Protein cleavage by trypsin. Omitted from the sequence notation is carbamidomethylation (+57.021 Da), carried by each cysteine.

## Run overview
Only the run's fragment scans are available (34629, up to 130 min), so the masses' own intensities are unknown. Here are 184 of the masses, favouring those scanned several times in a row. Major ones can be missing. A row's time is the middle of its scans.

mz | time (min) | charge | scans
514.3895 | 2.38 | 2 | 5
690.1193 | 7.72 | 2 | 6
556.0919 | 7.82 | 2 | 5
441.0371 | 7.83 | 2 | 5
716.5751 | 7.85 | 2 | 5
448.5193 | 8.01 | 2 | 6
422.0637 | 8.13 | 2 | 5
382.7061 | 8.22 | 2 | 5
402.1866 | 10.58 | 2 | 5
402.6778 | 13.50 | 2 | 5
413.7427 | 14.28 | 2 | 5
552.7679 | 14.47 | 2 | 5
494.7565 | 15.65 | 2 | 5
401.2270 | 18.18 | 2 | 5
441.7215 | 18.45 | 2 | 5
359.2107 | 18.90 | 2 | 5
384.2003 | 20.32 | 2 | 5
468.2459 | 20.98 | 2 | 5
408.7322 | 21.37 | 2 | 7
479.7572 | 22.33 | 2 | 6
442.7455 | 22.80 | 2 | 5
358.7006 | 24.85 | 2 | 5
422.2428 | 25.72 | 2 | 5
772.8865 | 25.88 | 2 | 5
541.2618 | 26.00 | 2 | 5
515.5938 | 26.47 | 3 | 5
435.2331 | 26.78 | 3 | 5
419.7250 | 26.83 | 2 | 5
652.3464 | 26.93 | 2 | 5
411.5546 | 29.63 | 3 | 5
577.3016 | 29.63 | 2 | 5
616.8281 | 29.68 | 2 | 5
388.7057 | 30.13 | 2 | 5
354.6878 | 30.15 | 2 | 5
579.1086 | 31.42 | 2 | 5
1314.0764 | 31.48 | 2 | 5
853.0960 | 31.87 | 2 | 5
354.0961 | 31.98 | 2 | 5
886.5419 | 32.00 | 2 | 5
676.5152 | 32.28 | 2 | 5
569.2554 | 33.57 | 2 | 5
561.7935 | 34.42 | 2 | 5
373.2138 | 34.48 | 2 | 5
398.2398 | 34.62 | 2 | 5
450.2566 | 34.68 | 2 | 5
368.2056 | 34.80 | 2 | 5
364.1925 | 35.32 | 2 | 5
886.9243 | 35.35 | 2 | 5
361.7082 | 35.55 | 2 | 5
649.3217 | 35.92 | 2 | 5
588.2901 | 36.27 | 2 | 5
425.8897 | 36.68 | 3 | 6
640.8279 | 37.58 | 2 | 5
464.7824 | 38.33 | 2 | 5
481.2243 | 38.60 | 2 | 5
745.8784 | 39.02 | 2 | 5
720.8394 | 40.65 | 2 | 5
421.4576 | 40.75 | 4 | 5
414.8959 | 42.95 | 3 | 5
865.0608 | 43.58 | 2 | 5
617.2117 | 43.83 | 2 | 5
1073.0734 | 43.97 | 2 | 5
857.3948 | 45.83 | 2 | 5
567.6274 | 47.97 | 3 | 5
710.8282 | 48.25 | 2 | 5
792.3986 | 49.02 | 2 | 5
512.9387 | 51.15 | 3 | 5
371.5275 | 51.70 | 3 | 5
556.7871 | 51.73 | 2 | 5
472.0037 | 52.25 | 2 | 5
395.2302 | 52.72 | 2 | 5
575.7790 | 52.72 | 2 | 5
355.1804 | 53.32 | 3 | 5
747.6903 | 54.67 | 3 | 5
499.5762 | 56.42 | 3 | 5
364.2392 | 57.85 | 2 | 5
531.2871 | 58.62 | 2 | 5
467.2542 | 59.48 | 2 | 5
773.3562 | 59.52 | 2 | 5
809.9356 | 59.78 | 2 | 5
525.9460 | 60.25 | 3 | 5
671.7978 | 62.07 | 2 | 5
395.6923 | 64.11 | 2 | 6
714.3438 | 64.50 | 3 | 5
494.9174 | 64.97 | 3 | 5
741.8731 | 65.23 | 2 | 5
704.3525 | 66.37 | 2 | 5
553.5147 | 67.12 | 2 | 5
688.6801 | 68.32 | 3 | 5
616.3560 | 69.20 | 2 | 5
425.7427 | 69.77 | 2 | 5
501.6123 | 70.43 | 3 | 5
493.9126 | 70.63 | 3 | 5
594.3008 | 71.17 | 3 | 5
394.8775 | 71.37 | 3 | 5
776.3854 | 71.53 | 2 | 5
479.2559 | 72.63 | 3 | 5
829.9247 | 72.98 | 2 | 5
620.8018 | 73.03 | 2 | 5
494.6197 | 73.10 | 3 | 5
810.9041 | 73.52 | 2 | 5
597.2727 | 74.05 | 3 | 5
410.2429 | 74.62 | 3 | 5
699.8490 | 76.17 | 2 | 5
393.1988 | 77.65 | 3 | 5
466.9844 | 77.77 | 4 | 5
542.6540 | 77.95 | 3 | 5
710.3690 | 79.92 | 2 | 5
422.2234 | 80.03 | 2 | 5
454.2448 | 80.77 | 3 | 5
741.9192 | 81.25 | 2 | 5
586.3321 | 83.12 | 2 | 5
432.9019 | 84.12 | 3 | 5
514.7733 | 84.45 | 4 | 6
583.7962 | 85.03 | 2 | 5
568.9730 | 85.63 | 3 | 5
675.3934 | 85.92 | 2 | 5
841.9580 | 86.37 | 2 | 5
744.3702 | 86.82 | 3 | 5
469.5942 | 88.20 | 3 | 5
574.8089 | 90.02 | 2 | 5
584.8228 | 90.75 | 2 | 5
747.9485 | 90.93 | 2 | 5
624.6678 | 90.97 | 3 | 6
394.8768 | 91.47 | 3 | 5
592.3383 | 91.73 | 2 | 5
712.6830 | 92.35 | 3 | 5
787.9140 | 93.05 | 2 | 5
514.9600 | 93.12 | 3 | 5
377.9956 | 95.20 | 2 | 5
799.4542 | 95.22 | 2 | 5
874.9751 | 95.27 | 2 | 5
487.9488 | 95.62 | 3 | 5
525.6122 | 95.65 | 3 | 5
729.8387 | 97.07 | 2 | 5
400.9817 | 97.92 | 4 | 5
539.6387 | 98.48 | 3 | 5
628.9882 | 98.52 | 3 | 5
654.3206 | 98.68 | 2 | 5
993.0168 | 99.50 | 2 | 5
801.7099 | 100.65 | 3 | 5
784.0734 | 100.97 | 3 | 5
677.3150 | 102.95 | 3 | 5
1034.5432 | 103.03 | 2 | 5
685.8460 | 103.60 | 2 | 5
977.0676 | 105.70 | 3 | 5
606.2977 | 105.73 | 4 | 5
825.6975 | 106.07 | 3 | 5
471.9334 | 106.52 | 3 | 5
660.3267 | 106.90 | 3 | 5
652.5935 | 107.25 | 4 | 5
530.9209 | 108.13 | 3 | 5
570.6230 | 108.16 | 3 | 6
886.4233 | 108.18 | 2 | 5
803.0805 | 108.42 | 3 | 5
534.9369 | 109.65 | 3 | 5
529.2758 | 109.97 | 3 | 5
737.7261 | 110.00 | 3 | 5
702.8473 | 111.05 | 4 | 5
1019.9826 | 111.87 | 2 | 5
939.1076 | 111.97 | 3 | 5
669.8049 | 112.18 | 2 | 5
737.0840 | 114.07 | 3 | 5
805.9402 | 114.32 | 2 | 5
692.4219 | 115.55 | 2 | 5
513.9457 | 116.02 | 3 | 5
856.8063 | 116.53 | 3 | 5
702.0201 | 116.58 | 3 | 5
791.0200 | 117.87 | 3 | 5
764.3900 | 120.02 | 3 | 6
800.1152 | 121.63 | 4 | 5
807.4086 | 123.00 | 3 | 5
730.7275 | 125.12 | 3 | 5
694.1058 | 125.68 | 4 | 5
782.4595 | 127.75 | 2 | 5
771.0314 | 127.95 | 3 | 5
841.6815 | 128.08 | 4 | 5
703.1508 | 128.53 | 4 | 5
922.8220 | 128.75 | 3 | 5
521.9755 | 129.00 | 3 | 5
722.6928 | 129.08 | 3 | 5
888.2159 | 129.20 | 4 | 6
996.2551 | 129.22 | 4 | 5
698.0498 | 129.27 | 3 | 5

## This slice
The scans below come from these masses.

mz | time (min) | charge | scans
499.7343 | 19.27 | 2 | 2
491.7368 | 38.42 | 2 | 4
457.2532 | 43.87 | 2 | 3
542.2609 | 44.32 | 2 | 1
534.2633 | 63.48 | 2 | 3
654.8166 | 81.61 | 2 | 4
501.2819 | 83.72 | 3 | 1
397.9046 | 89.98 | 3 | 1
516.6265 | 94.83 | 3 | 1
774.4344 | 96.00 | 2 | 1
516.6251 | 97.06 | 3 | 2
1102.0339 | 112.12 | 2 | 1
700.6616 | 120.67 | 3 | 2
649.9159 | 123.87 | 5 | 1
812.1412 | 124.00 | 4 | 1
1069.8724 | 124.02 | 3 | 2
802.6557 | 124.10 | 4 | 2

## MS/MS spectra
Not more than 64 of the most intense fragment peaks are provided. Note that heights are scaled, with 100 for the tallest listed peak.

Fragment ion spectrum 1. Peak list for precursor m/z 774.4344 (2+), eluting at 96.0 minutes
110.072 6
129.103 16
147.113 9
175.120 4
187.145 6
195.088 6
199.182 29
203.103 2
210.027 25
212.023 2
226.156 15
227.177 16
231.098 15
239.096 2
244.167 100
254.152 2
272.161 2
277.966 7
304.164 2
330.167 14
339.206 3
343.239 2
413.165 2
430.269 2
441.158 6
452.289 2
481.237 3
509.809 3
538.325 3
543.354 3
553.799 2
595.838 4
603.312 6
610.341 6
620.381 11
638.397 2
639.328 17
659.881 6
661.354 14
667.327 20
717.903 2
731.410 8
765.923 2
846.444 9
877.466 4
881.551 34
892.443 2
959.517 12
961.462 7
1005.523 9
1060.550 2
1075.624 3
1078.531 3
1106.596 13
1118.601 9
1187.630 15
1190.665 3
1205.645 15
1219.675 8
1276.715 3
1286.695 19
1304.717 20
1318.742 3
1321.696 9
Proposed peptide: LIMDGHPIQLSVPK
Est. probability: 0.99
Matched peaks: 147.113 -> y1, 244.167 -> y2, 343.239 -> y3, 430.269 -> y4, 543.354 -> y5, 881.551 -> y8, 509.809 -> y9^2+, 1075.624 -> y10, 538.325 -> y10^2+, 1190.665 -> y11, 595.838 -> y11^2+, 1321.696 -> y12, 661.354 -> y12^2+, 717.903 -> y13^2+, 227.177 -> b2, 667.327 -> b6, 877.466 -> b8, 1005.523 -> b9, 1118.601 -> b10, 1205.645 -> b11, 1304.717 -> b12, 129.103 -> y1-H2O, 226.156 -> y2-H2O, 1187.630 -> b11-H2O, 1286.695 -> b12-H2O, 199.182 -> a2, 639.328 -> a6, 1276.715 -> a12, 765.923 -> p-NH3^2+, 195.088 -> int. GH, 339.206 -> int. PIQ, 441.158 -> int. MDGH, 452.289 -> int. PIQL, 110.072 -> immonium H
Further peaks fit a co-eluting peptide: TEVLFLDKGLEER, 2+, precursor 774.91. Ions: 175.120 -> y1, 231.098 -> b2, 304.164 -> y2, 330.167 -> b3, 603.312 -> y5, 731.410 -> y6, 959.517 -> y8, 1106.596 -> y9, 1219.675 -> y10, 1318.742 -> y11

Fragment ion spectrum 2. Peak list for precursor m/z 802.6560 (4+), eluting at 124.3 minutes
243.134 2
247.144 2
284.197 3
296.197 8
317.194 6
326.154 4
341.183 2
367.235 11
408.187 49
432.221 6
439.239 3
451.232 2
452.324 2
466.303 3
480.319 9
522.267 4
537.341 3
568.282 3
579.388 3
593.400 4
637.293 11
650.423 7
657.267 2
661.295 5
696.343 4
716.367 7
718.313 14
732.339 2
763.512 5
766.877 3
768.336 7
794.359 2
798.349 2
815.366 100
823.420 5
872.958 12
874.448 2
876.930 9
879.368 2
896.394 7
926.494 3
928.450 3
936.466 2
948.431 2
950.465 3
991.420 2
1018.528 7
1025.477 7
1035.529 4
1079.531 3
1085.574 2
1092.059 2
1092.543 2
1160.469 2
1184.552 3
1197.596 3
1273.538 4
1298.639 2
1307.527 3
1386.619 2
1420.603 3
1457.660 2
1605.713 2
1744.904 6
Proposed peptide: LGIPVVAIIDSNCDPDKIDFPIPGNDDAAR
Est. probability: 0.90
Matched peaks: 317.194 -> y3, 432.221 -> y4, 661.295 -> y6, 718.313 -> y7, 815.366 -> y8, 408.187 -> y8^2+, 928.450 -> y9, 284.197 -> b3, 480.319 -> b5, 579.388 -> b6, 650.423 -> b7, 763.512 -> b8, 1018.528 -> b19^2+, 1092.059 -> b20^2+, 452.324 -> a5, 296.197 -> int. PVV, 341.183 -> int. PDK, 367.235 -> int. GIPV, 593.400 -> int. PVVAII, 716.367 -> int. PDKIDF

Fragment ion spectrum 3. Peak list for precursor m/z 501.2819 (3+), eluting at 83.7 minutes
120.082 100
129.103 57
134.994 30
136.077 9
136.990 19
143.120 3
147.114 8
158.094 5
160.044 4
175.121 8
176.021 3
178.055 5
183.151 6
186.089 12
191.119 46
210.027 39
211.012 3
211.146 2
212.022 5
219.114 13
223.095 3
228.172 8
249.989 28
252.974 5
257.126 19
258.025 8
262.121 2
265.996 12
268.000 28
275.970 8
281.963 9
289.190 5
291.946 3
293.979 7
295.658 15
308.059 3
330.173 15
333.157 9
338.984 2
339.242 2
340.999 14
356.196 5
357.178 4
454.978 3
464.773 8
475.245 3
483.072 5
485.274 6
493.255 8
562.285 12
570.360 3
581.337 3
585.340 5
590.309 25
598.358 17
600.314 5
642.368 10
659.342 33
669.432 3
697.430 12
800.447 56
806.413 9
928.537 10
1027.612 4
Proposed peptide: AFNAAVKPLPGFNR
Est. probability: 0.99
Matched peaks: 175.121 -> y1, 493.255 -> y4, 590.309 -> y5, 295.658 -> y5^2+, 800.447 -> y7, 928.537 -> y8, 464.773 -> y8^2+, 1027.612 -> y9, 642.368 -> y12^2+, 219.114 -> b2, 333.157 -> b3, 158.094 -> y1-NH3, 475.245 -> y4-H2O, 191.119 -> a2, 257.126 -> int. NAA, 339.242 -> int. KPL, 356.196 -> int. NAAV, 120.082 -> immonium F
Further peaks fit a co-eluting peptide: KIDQLVFPSADAAK, 3+, precursor 501.61. Ions: 147.114 -> y1, 289.190 -> y3, 485.274 -> b4, 562.285 -> y6, 598.358 -> b5, 659.342 -> y7, 697.430 -> b6, 806.413 -> y8

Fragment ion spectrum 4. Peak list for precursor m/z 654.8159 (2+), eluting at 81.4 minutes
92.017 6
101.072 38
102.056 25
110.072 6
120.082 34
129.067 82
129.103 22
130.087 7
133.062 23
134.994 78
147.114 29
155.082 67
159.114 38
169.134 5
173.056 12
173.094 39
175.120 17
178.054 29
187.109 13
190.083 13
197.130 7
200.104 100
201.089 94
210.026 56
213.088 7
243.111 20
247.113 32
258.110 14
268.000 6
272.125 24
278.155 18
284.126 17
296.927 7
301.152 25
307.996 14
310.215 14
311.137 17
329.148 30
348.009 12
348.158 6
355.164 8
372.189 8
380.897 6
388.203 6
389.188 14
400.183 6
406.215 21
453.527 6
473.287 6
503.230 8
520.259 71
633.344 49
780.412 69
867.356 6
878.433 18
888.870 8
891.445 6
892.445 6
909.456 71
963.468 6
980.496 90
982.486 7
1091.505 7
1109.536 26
Proposed peptide: GAAEAEFLNQMK
Est. probability: 0.99
Matched peaks: 147.114 -> y1, 278.155 -> y2, 406.215 -> y3, 520.259 -> y4, 633.344 -> y5, 780.412 -> y6, 909.456 -> y7, 980.496 -> y8, 1109.536 -> y9, 129.067 -> b2, 200.104 -> b3, 329.148 -> b4, 400.183 -> b5, 129.103 -> y1-H2O, 130.087 -> y1-NH3, 388.203 -> y3-H2O, 389.188 -> y3-NH3, 503.230 -> y4-NH3, 891.445 -> y7-H2O, 963.468 -> y8-NH3, 311.137 -> b4-H2O, 101.072 -> a2, 301.152 -> a4, 372.189 -> a5, 173.094 -> int. AE-CO, 201.089 -> int. AE, 243.111 -> int. NQ, 272.125 -> int. AAE, 348.158 -> int. AEF, 102.056 -> immonium E, 120.082 -> immonium F, 892.445 -> y7-H2O isotope

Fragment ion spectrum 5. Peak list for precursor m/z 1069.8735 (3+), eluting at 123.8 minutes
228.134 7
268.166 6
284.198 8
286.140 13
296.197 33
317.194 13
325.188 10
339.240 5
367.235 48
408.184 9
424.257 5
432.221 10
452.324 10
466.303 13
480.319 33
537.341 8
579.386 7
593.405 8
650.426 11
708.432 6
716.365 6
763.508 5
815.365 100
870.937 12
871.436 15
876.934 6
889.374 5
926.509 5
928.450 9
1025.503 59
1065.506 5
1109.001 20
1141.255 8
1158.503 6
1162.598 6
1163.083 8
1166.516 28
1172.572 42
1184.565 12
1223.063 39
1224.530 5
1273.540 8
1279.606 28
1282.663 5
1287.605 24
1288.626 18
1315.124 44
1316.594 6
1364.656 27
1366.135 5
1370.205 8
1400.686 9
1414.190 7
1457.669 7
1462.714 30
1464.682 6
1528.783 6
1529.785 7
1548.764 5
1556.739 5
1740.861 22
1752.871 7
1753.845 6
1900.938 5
The same neutral mass as scan 2, in a different charge state and at about the same time. Shared peaks include scan 2's b6, b7, b8, y3, y4, y8, y8^2+ and y9.
Proposed peptide: LGIPVVAIIDSNCDPDKIDFPIPGNDDAAR
Est. probability: 0.99
Matched peaks: 317.194 -> y3, 432.221 -> y4, 815.365 -> y8, 408.184 -> y8^2+, 928.450 -> y9, 1025.503 -> y10, 1172.572 -> y11, 1287.605 -> y12, 1400.686 -> y13, 1528.783 -> y14, 1740.861 -> y16, 870.937 -> y16^2+, 1109.001 -> y20^2+, 1166.516 -> y21^2+, 1223.063 -> y22^2+, 1279.606 -> y23^2+, 1315.124 -> y24^2+, 1364.656 -> y25^2+, 1414.190 -> y26^2+, 1462.714 -> y27^2+, 284.198 -> b3, 480.319 -> b5, 579.386 -> b6, 650.426 -> b7, 763.508 -> b8, 452.324 -> a5, 268.166 -> int. GIP, 296.197 -> int. PVV, 367.235 -> int. GIPV, 593.405 -> int. PVVAII, 716.365 -> int. PDKIDF, 871.436 -> y16^2+ isotope, 1529.785 -> y14 isotope

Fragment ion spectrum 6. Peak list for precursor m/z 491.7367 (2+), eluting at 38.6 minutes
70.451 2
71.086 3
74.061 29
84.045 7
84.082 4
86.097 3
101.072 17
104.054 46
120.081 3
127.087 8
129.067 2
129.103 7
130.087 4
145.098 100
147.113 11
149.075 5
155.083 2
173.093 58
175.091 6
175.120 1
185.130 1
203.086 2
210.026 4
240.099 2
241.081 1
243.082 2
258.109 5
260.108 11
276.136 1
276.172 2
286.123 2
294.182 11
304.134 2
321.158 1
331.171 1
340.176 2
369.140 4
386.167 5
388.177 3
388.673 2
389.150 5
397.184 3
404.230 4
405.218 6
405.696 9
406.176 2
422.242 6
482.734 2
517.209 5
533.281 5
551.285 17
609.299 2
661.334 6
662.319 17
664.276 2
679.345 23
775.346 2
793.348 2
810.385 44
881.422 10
Proposed peptide: TAMQEQFK
Est. probability: 0.99
Matched peaks: 147.113 -> y1, 294.182 -> y2, 422.242 -> y3, 551.285 -> y4, 679.345 -> y5, 340.176 -> y5^2+, 810.385 -> y6, 405.696 -> y6^2+, 881.422 -> y7, 173.093 -> b2, 304.134 -> b3, 129.103 -> y1-H2O, 130.087 -> y1-NH3, 276.172 -> y2-H2O, 404.230 -> y3-H2O, 405.218 -> y3-NH3, 661.334 -> y5-H2O, 662.319 -> y5-NH3, 331.171 -> y5-H2O^2+, 397.184 -> y6-NH3^2+, 155.083 -> b2-H2O, 286.123 -> b3-H2O, 74.061 -> a1, 145.098 -> a2, 276.136 -> a3, 482.734 -> p-H2O^2+, 175.091 -> int. AM-CO, 203.086 -> int. AM, 240.099 -> int. QE-H2O, 258.109 -> int. QE, 260.108 -> int. MQ, 386.167 -> int. QEQ, 389.150 -> int. MQE, 517.209 -> int. MQEQ, 84.045 -> immonium E-H2O, 84.082 -> immonium K-NH3, 101.072 -> immonium Q, 104.054 -> immonium M, 120.081 -> immonium F

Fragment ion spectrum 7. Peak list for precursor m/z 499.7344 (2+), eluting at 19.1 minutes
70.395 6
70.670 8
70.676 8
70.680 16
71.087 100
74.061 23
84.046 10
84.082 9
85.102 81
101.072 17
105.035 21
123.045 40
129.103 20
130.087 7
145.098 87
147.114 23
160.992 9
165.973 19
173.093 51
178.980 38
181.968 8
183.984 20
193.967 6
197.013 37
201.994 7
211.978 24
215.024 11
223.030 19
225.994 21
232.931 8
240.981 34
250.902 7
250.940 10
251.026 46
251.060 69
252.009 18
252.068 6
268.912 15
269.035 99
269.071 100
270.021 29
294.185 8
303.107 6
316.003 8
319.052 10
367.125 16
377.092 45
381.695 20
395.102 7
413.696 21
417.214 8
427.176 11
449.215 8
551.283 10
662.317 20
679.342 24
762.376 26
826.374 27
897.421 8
Compared with scan 6, this peptide measures about 16.00 Da heavier. Recurring here: that scan's b2, y1, y2, y4 and y5. Moved by the same mass, divided by the ion's charge: that scan's y6 to 826.374, y6^2+ to 413.696, y7 to 897.421.
Proposed peptide: TAM(+15.99)QEQFK
Est. probability: 0.99
Matched peaks: 147.114 -> y1, 294.185 -> y2, 551.283 -> y4, 679.342 -> y5, 826.374 -> y6, 413.696 -> y6^2+, 897.421 -> y7, 449.215 -> y7^2+, 173.093 -> b2, 129.103 -> y1-H2O, 130.087 -> y1-NH3, 662.317 -> y5-NH3, 381.695 -> y6-CH4SO^2+, 417.214 -> y7-CH4SO^2+, 74.061 -> a1, 145.098 -> a2, 84.046 -> immonium E-H2O, 84.082 -> immonium K-NH3, 101.072 -> immonium Q

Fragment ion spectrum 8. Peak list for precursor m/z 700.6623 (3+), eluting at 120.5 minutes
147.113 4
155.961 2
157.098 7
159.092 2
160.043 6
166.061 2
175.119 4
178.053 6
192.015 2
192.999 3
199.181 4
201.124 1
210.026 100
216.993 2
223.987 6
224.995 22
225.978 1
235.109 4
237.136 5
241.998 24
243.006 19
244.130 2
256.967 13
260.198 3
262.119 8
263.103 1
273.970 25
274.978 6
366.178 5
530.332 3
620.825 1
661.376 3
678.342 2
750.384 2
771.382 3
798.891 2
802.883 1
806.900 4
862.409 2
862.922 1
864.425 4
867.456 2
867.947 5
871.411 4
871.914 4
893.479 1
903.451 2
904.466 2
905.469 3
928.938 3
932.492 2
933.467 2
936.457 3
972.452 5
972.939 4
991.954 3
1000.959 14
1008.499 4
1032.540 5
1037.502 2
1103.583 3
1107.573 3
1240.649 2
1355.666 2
Proposed peptide: VGSDEAWDHAEEIMGNVLK
Est. probability: 0.99
Matched peaks: 147.113 -> y1, 260.198 -> y2, 530.332 -> y5, 661.376 -> y6, 1032.540 -> y9, 1103.583 -> y10, 1240.649 -> y11, 620.825 -> y11^2+, 1355.666 -> y12, 678.342 -> y12^2+, 771.382 -> y13^2+, 806.900 -> y14^2+, 871.411 -> y15^2+, 928.938 -> y16^2+, 972.452 -> y17^2+, 1000.959 -> y18^2+, 157.098 -> b2, 244.130 -> b3, 862.409 -> y15-H2O^2+, 862.922 -> y15-NH3^2+, 991.954 -> y18-H2O^2+, 159.092 -> immonium W, 871.914 -> y15^2+ isotope

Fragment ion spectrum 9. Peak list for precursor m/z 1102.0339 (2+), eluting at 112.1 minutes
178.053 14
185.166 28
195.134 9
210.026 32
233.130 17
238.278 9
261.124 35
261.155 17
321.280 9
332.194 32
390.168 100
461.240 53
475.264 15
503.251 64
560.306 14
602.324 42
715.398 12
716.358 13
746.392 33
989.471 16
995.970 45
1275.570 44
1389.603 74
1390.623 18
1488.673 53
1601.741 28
Proposed peptide: LVPYEIVNGDNGDAWVEAGGK
Est. probability: 0.99
Matched peaks: 261.155 -> y3, 332.194 -> y4, 461.240 -> y5, 560.306 -> y6, 746.392 -> y7, 989.471 -> y10, 1275.570 -> y13, 1389.603 -> y14, 1488.673 -> y15, 1601.741 -> y16, 995.970 -> y19^2+, 602.324 -> b5, 715.398 -> b6, 185.166 -> a2, 233.130 -> int. PY-CO, 261.124 -> int. PY, 390.168 -> int. PYE, 503.251 -> int. PYEI

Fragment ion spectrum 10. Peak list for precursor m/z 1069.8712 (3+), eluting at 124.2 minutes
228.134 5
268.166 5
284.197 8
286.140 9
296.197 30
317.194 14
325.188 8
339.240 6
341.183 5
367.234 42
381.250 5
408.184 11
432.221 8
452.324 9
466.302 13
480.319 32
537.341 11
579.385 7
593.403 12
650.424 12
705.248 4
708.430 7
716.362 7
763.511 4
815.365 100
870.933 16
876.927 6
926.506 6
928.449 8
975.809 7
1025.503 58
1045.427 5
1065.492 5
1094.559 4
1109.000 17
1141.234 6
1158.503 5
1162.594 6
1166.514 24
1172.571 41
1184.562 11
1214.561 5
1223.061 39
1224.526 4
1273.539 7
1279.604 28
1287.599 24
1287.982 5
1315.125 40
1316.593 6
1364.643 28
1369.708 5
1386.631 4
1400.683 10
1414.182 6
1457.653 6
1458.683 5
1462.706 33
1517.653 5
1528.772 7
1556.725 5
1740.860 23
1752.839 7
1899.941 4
The same neutral mass as scan 2, in a different charge state and at about the same time. The peaks in common include scan 2's b6, b7, b8, y3, y4, y8, y8^2+ and y9.
Proposed peptide: LGIPVVAIIDSNCDPDKIDFPIPGNDDAAR
Est. probability: 0.99
Matched peaks: 317.194 -> y3, 432.221 -> y4, 815.365 -> y8, 408.184 -> y8^2+, 928.449 -> y9, 1025.503 -> y10, 1172.571 -> y11, 1287.599 -> y12, 1400.683 -> y13, 1528.772 -> y14, 1740.860 -> y16, 870.933 -> y16^2+, 1065.492 -> y19^2+, 1109.000 -> y20^2+, 1166.514 -> y21^2+, 1223.061 -> y22^2+, 1279.604 -> y23^2+, 1315.125 -> y24^2+, 1364.643 -> y25^2+, 1414.182 -> y26^2+, 1462.706 -> y27^2+, 284.197 -> b3, 381.250 -> b4, 480.319 -> b5, 579.385 -> b6, 650.424 -> b7, 763.511 -> b8, 452.324 -> a5, 268.166 -> int. GIP, 296.197 -> int. PVV, 341.183 -> int. PDK, 367.234 -> int. GIPV, 593.403 -> int. PVVAII, 716.362 -> int. PDKIDF

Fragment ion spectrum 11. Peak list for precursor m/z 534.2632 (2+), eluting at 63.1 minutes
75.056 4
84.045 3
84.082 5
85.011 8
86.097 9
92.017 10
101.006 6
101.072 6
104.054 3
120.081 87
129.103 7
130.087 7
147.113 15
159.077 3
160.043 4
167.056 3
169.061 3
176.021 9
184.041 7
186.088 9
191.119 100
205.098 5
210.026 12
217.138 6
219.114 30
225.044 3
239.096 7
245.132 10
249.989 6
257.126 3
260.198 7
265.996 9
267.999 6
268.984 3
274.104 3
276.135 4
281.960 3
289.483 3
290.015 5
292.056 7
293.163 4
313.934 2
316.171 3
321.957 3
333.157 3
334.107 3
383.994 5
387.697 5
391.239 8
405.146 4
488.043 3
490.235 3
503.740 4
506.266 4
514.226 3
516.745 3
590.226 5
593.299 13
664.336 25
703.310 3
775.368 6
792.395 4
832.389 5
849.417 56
Proposed peptide: AFGQASDMIK
Est. probability: 0.99
Matched peaks: 147.113 -> y1, 260.198 -> y2, 391.239 -> y3, 506.266 -> y4, 593.299 -> y5, 664.336 -> y6, 792.395 -> y7, 849.417 -> y8, 219.114 -> b2, 276.135 -> b3, 129.103 -> y1-H2O, 130.087 -> y1-NH3, 775.368 -> y7-NH3, 387.697 -> y7-H2O^2+, 832.389 -> y8-NH3, 490.235 -> y9-NH3^2+, 191.119 -> a2, 159.077 -> int. AS, 186.088 -> int. GQ, 205.098 -> int. FG, 217.138 -> int. MI-CO, 245.132 -> int. MI, 257.126 -> int. GQA, 274.104 -> int. ASD, 333.157 -> int. FGQ, 334.107 -> int. SDM, 405.146 -> int. ASDM, 84.045 -> immonium Q-NH3, 84.082 -> immonium K-NH3, 86.097 -> immonium L/I, 101.072 -> immonium Q, 104.054 -> immonium M, 120.081 -> immonium F

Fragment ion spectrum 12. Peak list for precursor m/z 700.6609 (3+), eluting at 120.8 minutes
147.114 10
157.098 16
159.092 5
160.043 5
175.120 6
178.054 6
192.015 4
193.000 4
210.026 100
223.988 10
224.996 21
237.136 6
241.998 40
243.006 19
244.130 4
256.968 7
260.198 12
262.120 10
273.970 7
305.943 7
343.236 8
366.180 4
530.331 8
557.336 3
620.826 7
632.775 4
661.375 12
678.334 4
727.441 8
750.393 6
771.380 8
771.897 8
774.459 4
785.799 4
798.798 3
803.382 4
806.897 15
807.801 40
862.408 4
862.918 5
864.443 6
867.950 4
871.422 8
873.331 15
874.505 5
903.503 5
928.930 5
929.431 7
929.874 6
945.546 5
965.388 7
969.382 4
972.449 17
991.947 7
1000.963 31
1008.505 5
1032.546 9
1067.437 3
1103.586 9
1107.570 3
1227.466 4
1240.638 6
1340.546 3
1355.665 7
Same precursor as scan 8 and at about the same time. Shared peaks include that scan's y12, y12^2+, y13^2+, y14^2+, y15^2+, y16^2+, y17^2+ and y18^2+.
Proposed peptide: VGSDEAWDHAEEIMGNVLK
Est. probability: 0.99
Matched peaks: 147.114 -> y1, 260.198 -> y2, 530.331 -> y5, 661.375 -> y6, 774.459 -> y7, 903.503 -> y8, 1032.546 -> y9, 1103.586 -> y10, 1240.638 -> y11, 620.826 -> y11^2+, 1355.665 -> y12, 678.334 -> y12^2+, 771.380 -> y13^2+, 806.897 -> y14^2+, 871.422 -> y15^2+, 928.930 -> y16^2+, 972.449 -> y17^2+, 1000.963 -> y18^2+, 157.098 -> b2, 244.130 -> b3, 862.408 -> y15-H2O^2+, 991.947 -> y18-H2O^2+, 159.092 -> immonium W, 929.431 -> y16^2+ isotope

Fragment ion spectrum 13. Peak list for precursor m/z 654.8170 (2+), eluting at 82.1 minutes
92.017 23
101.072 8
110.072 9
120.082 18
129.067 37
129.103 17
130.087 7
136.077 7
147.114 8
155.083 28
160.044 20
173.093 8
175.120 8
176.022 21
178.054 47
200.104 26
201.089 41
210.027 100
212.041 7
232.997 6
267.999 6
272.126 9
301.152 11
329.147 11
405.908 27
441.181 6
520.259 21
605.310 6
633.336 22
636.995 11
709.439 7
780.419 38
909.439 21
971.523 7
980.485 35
The same precursor as scan 4. Recurring here: scan 4's b3, b4, y1, y4, y5, y6, y7 and y8.
Proposed peptide: GAAEAEFLNQMK
Est. probability: 0.99
Matched peaks: 147.114 -> y1, 520.259 -> y4, 633.336 -> y5, 780.419 -> y6, 909.439 -> y7, 980.485 -> y8, 129.067 -> b2, 200.104 -> b3, 329.147 -> b4, 129.103 -> y1-H2O, 130.087 -> y1-NH3, 101.072 -> a2, 301.152 -> a4, 272.126 -> int. AAE, 120.082 -> immonium F

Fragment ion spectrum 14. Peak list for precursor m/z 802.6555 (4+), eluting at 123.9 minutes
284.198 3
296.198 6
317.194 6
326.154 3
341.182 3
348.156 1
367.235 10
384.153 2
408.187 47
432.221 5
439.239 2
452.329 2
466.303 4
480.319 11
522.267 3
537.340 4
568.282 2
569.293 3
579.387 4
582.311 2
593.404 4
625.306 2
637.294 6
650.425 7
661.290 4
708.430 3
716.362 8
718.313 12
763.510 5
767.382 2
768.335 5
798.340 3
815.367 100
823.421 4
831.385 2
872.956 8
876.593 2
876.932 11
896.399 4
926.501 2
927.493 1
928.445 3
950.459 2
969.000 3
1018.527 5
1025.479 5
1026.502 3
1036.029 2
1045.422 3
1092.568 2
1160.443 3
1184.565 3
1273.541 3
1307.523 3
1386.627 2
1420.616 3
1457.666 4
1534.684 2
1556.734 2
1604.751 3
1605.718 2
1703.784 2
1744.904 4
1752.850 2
Same neutral mass as scan 10, in a different charge state and at about the same time. Recurring here: that scan's b6, b7, b8, y3, y4, y8, y8^2+ and y9.
Proposed peptide: LGIPVVAIIDSNCDPDKIDFPIPGNDDAAR
Est. probability: 0.90
Matched peaks: 317.194 -> y3, 432.221 -> y4, 661.290 -> y6, 718.313 -> y7, 815.367 -> y8, 408.187 -> y8^2+, 928.445 -> y9, 284.198 -> b3, 480.319 -> b5, 579.387 -> b6, 650.425 -> b7, 763.510 -> b8, 876.593 -> b9, 1018.527 -> b19^2+, 798.340 -> y8-NH3, 296.198 -> int. PVV, 341.182 -> int. PDK, 367.235 -> int. GIPV, 384.153 -> int. PGND, 569.293 -> int. PDKID, 593.404 -> int. PVVAII, 716.362 -> int. PDKIDF

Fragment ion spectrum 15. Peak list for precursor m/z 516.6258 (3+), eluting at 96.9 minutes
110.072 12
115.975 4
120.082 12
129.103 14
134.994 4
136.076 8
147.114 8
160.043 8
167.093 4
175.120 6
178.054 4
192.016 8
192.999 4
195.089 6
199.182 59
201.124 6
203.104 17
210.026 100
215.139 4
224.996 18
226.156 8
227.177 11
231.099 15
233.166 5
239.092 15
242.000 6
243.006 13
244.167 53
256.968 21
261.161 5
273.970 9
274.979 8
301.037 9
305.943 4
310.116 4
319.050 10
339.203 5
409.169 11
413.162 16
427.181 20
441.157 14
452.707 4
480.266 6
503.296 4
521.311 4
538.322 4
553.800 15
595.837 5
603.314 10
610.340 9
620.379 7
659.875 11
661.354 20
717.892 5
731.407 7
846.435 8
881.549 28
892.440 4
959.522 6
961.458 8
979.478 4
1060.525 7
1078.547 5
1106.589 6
The same neutral mass as scan 1, in a different charge state. The peaks in common include that scan's b2, y1, y2, y8, y10^2+, y11^2+, y12^2+ and y13^2+.
Proposed peptide: LIMDGHPIQLSVPK
Est. probability: 0.99
Matched peaks: 147.114 -> y1, 244.167 -> y2, 881.549 -> y8, 538.322 -> y10^2+, 595.837 -> y11^2+, 661.354 -> y12^2+, 717.892 -> y13^2+, 227.177 -> b2, 129.103 -> y1-H2O, 226.156 -> y2-H2O, 199.182 -> a2, 310.116 -> int. DGH, 339.203 -> int. PIQ, 441.157 -> int. MDGH, 110.072 -> immonium H

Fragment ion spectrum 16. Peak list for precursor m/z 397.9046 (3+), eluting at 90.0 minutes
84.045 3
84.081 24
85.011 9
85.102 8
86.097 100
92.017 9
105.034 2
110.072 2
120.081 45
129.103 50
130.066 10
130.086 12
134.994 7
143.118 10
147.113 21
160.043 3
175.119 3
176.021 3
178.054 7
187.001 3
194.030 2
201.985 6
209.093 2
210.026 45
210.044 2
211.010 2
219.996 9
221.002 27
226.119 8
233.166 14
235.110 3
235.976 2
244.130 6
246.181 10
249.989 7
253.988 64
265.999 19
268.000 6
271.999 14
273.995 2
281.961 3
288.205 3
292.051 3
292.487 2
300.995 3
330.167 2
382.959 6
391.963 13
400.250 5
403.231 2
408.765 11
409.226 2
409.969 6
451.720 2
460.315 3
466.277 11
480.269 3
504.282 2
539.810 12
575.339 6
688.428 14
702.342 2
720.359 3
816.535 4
Proposed peptide: LFDKIDTIVK
Est. probability: 0.99
Matched peaks: 147.113 -> y1, 246.181 -> y2, 460.315 -> y4, 575.339 -> y5, 688.428 -> y6, 408.765 -> y7^2+, 466.277 -> y8^2+, 539.810 -> y9^2+, 504.282 -> b4, 129.103 -> y1-H2O, 130.086 -> y1-NH3, 400.250 -> y7-NH3^2+, 244.130 -> b4-NH3^2+, 233.166 -> a2, 330.167 -> int. IDT, 84.081 -> immonium K-NH3, 86.097 -> immonium L/I, 120.081 -> immonium F

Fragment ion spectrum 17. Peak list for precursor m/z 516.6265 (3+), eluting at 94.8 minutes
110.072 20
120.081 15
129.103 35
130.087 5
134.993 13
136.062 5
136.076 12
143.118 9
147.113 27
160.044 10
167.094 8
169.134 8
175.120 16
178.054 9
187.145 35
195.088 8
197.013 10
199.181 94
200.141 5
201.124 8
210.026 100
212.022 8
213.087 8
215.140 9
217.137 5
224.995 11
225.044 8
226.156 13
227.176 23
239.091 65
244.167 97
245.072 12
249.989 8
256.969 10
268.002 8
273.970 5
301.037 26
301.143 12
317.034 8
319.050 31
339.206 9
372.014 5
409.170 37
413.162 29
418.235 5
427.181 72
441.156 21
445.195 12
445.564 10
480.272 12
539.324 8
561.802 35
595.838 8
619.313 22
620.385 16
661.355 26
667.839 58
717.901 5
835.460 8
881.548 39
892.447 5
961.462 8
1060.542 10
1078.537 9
Same precursor as scan 15, but 2 min earlier. The peaks in common include that scan's b2, y1, y2, y8, y11^2+, y12^2+ and y13^2+.
Proposed peptide: LIMDGHPIQLSVPK
Est. probability: 0.90
Matched peaks: 147.113 -> y1, 244.167 -> y2, 881.548 -> y8, 595.838 -> y11^2+, 661.355 -> y12^2+, 717.901 -> y13^2+, 227.176 -> b2, 129.103 -> y1-H2O, 130.087 -> y1-NH3, 226.156 -> y2-H2O, 199.181 -> a2, 339.206 -> int. PIQ, 441.156 -> int. MDGH, 539.324 -> int. PIQLS, 110.072 -> immonium H

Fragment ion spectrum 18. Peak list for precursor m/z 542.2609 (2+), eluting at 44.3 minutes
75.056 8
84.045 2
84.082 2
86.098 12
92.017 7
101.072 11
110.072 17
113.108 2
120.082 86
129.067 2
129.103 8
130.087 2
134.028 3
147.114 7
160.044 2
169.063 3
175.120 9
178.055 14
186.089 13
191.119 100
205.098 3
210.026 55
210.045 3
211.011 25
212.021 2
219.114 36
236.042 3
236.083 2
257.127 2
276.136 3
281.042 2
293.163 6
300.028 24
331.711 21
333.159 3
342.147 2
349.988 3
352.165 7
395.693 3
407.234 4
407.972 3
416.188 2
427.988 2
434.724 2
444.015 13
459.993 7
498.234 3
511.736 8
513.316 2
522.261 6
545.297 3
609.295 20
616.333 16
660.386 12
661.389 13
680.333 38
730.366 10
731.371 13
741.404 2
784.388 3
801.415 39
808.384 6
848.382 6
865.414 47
Relative to scan 11, the neutral mass is about 16.00 Da heavier. Recurring here: scan 11's b2, b3 and y1. Moved by the same mass: scan 11's y3 to 407.234, y4 to 522.261, y5 to 609.295, y6 to 680.333, y8 to 865.414.
Proposed peptide: AFGQASDM(+15.99)IK
Est. probability: 0.99
Matched peaks: 147.114 -> y1, 407.234 -> y3, 522.261 -> y4, 609.295 -> y5, 680.333 -> y6, 865.414 -> y8, 219.114 -> b2, 276.136 -> b3, 129.103 -> y1-H2O, 130.087 -> y1-NH3, 545.297 -> y5-CH4SO, 616.333 -> y6-CH4SO, 395.693 -> y7-H2O^2+, 801.415 -> y8-CH4SO, 848.382 -> y8-NH3, 498.234 -> y9-NH3^2+, 191.119 -> a2, 186.089 -> int. GQ, 205.098 -> int. FG, 257.127 -> int. GQA, 333.159 -> int. FGQ, 84.045 -> immonium Q-NH3, 84.082 -> immonium K-NH3, 86.098 -> immonium L/I, 101.072 -> immonium Q, 120.082 -> immonium F

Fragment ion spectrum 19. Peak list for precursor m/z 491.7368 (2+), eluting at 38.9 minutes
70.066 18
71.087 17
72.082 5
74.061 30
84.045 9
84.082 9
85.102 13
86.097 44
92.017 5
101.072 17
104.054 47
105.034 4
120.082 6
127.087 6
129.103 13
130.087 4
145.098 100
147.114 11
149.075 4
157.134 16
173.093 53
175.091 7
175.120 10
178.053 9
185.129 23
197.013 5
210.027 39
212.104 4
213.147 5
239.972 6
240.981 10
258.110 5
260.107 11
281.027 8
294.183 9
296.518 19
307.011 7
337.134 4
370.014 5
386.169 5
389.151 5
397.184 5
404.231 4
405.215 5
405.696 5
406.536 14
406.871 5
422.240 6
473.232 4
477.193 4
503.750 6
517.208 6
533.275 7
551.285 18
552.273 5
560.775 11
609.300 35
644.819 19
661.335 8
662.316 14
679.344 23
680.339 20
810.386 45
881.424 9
Same precursor as scan 6 and at about the same time. The peaks in common include that scan's y1, y2, y3, y4, y5, y6, y6^2+ and y7.
Proposed peptide: TAMQEQFK
Est. probability: 0.99
Matched peaks: 147.114 -> y1, 294.183 -> y2, 422.240 -> y3, 551.285 -> y4, 679.344 -> y5, 810.386 -> y6, 405.696 -> y6^2+, 881.424 -> y7, 173.093 -> b2, 129.103 -> y1-H2O, 130.087 -> y1-NH3, 404.231 -> y3-H2O, 405.215 -> y3-NH3, 533.275 -> y4-H2O, 661.335 -> y5-H2O, 662.316 -> y5-NH3, 397.184 -> y6-NH3^2+, 74.061 -> a1, 145.098 -> a2, 258.110 -> int. QE, 260.107 -> int. MQ, 386.169 -> int. QEQ, 389.151 -> int. MQE, 517.208 -> int. MQEQ, 84.045 -> immonium E-H2O, 84.082 -> immonium K-NH3, 101.072 -> immonium Q, 104.054 -> immonium M, 120.082 -> immonium F

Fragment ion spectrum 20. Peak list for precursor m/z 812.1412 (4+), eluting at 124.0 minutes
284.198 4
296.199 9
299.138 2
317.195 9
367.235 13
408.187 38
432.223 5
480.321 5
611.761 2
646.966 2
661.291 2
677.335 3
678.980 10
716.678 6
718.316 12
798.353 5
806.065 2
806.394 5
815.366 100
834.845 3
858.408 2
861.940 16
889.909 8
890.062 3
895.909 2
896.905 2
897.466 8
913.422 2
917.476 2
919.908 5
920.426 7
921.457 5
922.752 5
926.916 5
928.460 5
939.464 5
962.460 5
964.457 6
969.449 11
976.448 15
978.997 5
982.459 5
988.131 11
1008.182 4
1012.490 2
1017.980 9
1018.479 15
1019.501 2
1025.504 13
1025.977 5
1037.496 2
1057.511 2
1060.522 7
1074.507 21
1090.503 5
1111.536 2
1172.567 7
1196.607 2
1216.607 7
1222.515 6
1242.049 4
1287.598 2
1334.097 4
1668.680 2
Proposed peptide: LGIPVVAIIDSNCDPDKIDFPIPGNDDAAR + a calcium ion in place of two protons (+37.947 Da) (site open)
Est. probability: 0.40
Matched peaks: 317.195 -> y3, 432.223 -> y4, 661.291 -> y6, 718.316 -> y7, 815.366 -> y8, 408.187 -> y8^2+, 928.460 -> y9, 1025.504 -> y10, 1172.567 -> y11, 1287.598 -> y12, 889.909 -> y16^2+, 1242.049 -> y22^2+, 1334.097 -> y24^2+, 922.752 -> y25^3+, 988.131 -> y27^3+, 284.198 -> b3, 480.321 -> b5, 1037.496 -> b19^2+, 798.353 -> y8-NH3, 296.199 -> int. PVV, 367.235 -> int. GIPV

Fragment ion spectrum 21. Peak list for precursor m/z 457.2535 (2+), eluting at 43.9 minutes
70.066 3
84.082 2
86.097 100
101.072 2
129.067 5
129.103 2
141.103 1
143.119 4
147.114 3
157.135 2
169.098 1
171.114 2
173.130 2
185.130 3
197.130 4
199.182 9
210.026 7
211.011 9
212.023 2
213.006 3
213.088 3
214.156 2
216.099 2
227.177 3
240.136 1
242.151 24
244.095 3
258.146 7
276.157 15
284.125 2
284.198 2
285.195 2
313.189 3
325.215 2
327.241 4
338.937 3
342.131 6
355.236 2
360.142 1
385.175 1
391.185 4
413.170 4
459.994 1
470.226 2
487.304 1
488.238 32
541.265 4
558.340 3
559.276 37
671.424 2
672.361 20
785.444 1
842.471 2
Proposed peptide: AGLIAPDEK
Est. probability: 0.99
Matched peaks: 147.114 -> y1, 276.157 -> y2, 391.185 -> y3, 488.238 -> y4, 559.276 -> y5, 672.361 -> y6, 785.444 -> y7, 842.471 -> y8, 129.067 -> b2, 242.151 -> b3, 355.236 -> b4, 129.103 -> y1-H2O, 258.146 -> y2-H2O, 470.226 -> y4-H2O, 541.265 -> y5-H2O, 101.072 -> a2, 214.156 -> a3, 327.241 -> a4, 141.103 -> int. AP-CO, 143.119 -> int. GL-CO, 157.135 -> int. IA-CO, 169.098 -> int. AP, 171.114 -> int. GL, 185.130 -> int. IA, 199.182 -> int. LI-CO, 213.088 -> int. PD, 227.177 -> int. LI, 284.125 -> int. APD, 284.198 -> int. GLI, 342.131 -> int. PDE, 413.170 -> int. APDE, 70.066 -> immonium P, 84.082 -> immonium K-NH3, 86.097 -> immonium L/I

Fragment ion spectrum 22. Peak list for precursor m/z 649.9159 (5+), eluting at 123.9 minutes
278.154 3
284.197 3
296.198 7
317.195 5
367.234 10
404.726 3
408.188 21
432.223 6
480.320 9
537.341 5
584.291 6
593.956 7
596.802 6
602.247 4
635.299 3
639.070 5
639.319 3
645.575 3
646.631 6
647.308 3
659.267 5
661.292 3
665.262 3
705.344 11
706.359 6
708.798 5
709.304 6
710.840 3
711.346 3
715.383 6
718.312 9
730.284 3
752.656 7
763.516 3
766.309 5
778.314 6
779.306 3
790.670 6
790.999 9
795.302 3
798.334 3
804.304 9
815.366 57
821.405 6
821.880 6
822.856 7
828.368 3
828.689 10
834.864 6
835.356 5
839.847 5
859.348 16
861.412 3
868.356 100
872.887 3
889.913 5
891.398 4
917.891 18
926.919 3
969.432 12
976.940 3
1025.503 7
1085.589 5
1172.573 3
Proposed peptide: LGIPVVAIIDSNCDPDKIDFPIPGNDDAAR + a calcium ion in place of two protons (+37.947 Da) (site open)
Est. probability: 0.40
Matched peaks: 317.195 -> y3, 432.223 -> y4, 661.292 -> y6, 718.312 -> y7, 815.366 -> y8, 408.188 -> y8^2+, 1025.503 -> y10, 1172.573 -> y11, 889.913 -> y16^2+, 790.670 -> y21^3+, 828.368 -> y22^3+, 284.197 -> b3, 480.320 -> b5, 763.516 -> b8, 798.334 -> y8-NH3, 635.299 -> y12-H2O^2+, 296.198 -> int. PVV, 367.234 -> int. GIPV, 790.999 -> y21^3+ isotope

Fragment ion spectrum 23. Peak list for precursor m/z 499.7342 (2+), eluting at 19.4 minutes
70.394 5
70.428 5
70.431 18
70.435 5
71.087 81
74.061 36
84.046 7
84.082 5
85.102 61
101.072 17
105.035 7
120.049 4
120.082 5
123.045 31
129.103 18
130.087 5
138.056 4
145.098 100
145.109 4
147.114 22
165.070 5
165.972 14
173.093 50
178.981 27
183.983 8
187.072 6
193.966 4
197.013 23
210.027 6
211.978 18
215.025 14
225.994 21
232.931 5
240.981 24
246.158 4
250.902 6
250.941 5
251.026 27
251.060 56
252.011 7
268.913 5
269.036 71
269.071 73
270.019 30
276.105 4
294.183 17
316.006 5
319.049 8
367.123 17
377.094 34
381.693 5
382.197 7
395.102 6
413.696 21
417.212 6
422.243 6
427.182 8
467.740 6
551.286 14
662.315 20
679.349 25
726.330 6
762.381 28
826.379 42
Same precursor as scan 7 and at about the same time. Recurring here: that scan's b2, y1, y2, y4, y5, y6 and y6^2+.
Proposed peptide: TAM(+15.99)QEQFK
Est. probability: 0.99
Matched peaks: 147.114 -> y1, 294.183 -> y2, 422.243 -> y3, 551.286 -> y4, 679.349 -> y5, 826.379 -> y6, 413.696 -> y6^2+, 173.093 -> b2, 129.103 -> y1-H2O, 130.087 -> y1-NH3, 662.315 -> y5-NH3, 762.381 -> y6-CH4SO, 381.693 -> y6-CH4SO^2+, 74.061 -> a1, 145.098 -> a2, 467.740 -> p-CH4SO^2+, 84.046 -> immonium E-H2O, 84.082 -> immonium K-NH3, 101.072 -> immonium Q, 120.082 -> immonium F

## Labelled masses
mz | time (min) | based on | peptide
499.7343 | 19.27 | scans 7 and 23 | TAM(+15.99)QEQFK
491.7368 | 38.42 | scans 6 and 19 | TAMQEQFK
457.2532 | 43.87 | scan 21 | AGLIAPDEK
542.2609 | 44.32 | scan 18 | AFGQASDM(+15.99)IK
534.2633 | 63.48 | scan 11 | AFGQASDMIK
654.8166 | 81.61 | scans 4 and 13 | GAAEAEFLNQMK
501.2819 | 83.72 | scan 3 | AFNAAVKPLPGFNR
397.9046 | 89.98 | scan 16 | LFDKIDTIVK
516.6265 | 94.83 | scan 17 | LIMDGHPIQLSVPK
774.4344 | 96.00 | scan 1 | LIMDGHPIQLSVPK
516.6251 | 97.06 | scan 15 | LIMDGHPIQLSVPK
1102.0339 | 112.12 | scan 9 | LVPYEIVNGDNGDAWVEAGGK
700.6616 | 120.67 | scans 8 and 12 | VGSDEAWDHAEEIMGNVLK
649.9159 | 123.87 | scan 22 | LGIPVVAIIDSNCDPDKIDFPIPGNDDAAR + a calcium ion in place of two protons (+37.947 Da) (site open) (only a guess)
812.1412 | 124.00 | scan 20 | LGIPVVAIIDSNCDPDKIDFPIPGNDDAAR with a calcium ion in place of two protons (+37.947 Da); the site is not settled (only a guess)
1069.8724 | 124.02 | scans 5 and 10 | LGIPVVAIIDSNCDPDKIDFPIPGNDDAAR
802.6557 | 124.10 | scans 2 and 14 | LGIPVVAIIDSNCDPDKIDFPIPGNDDAAR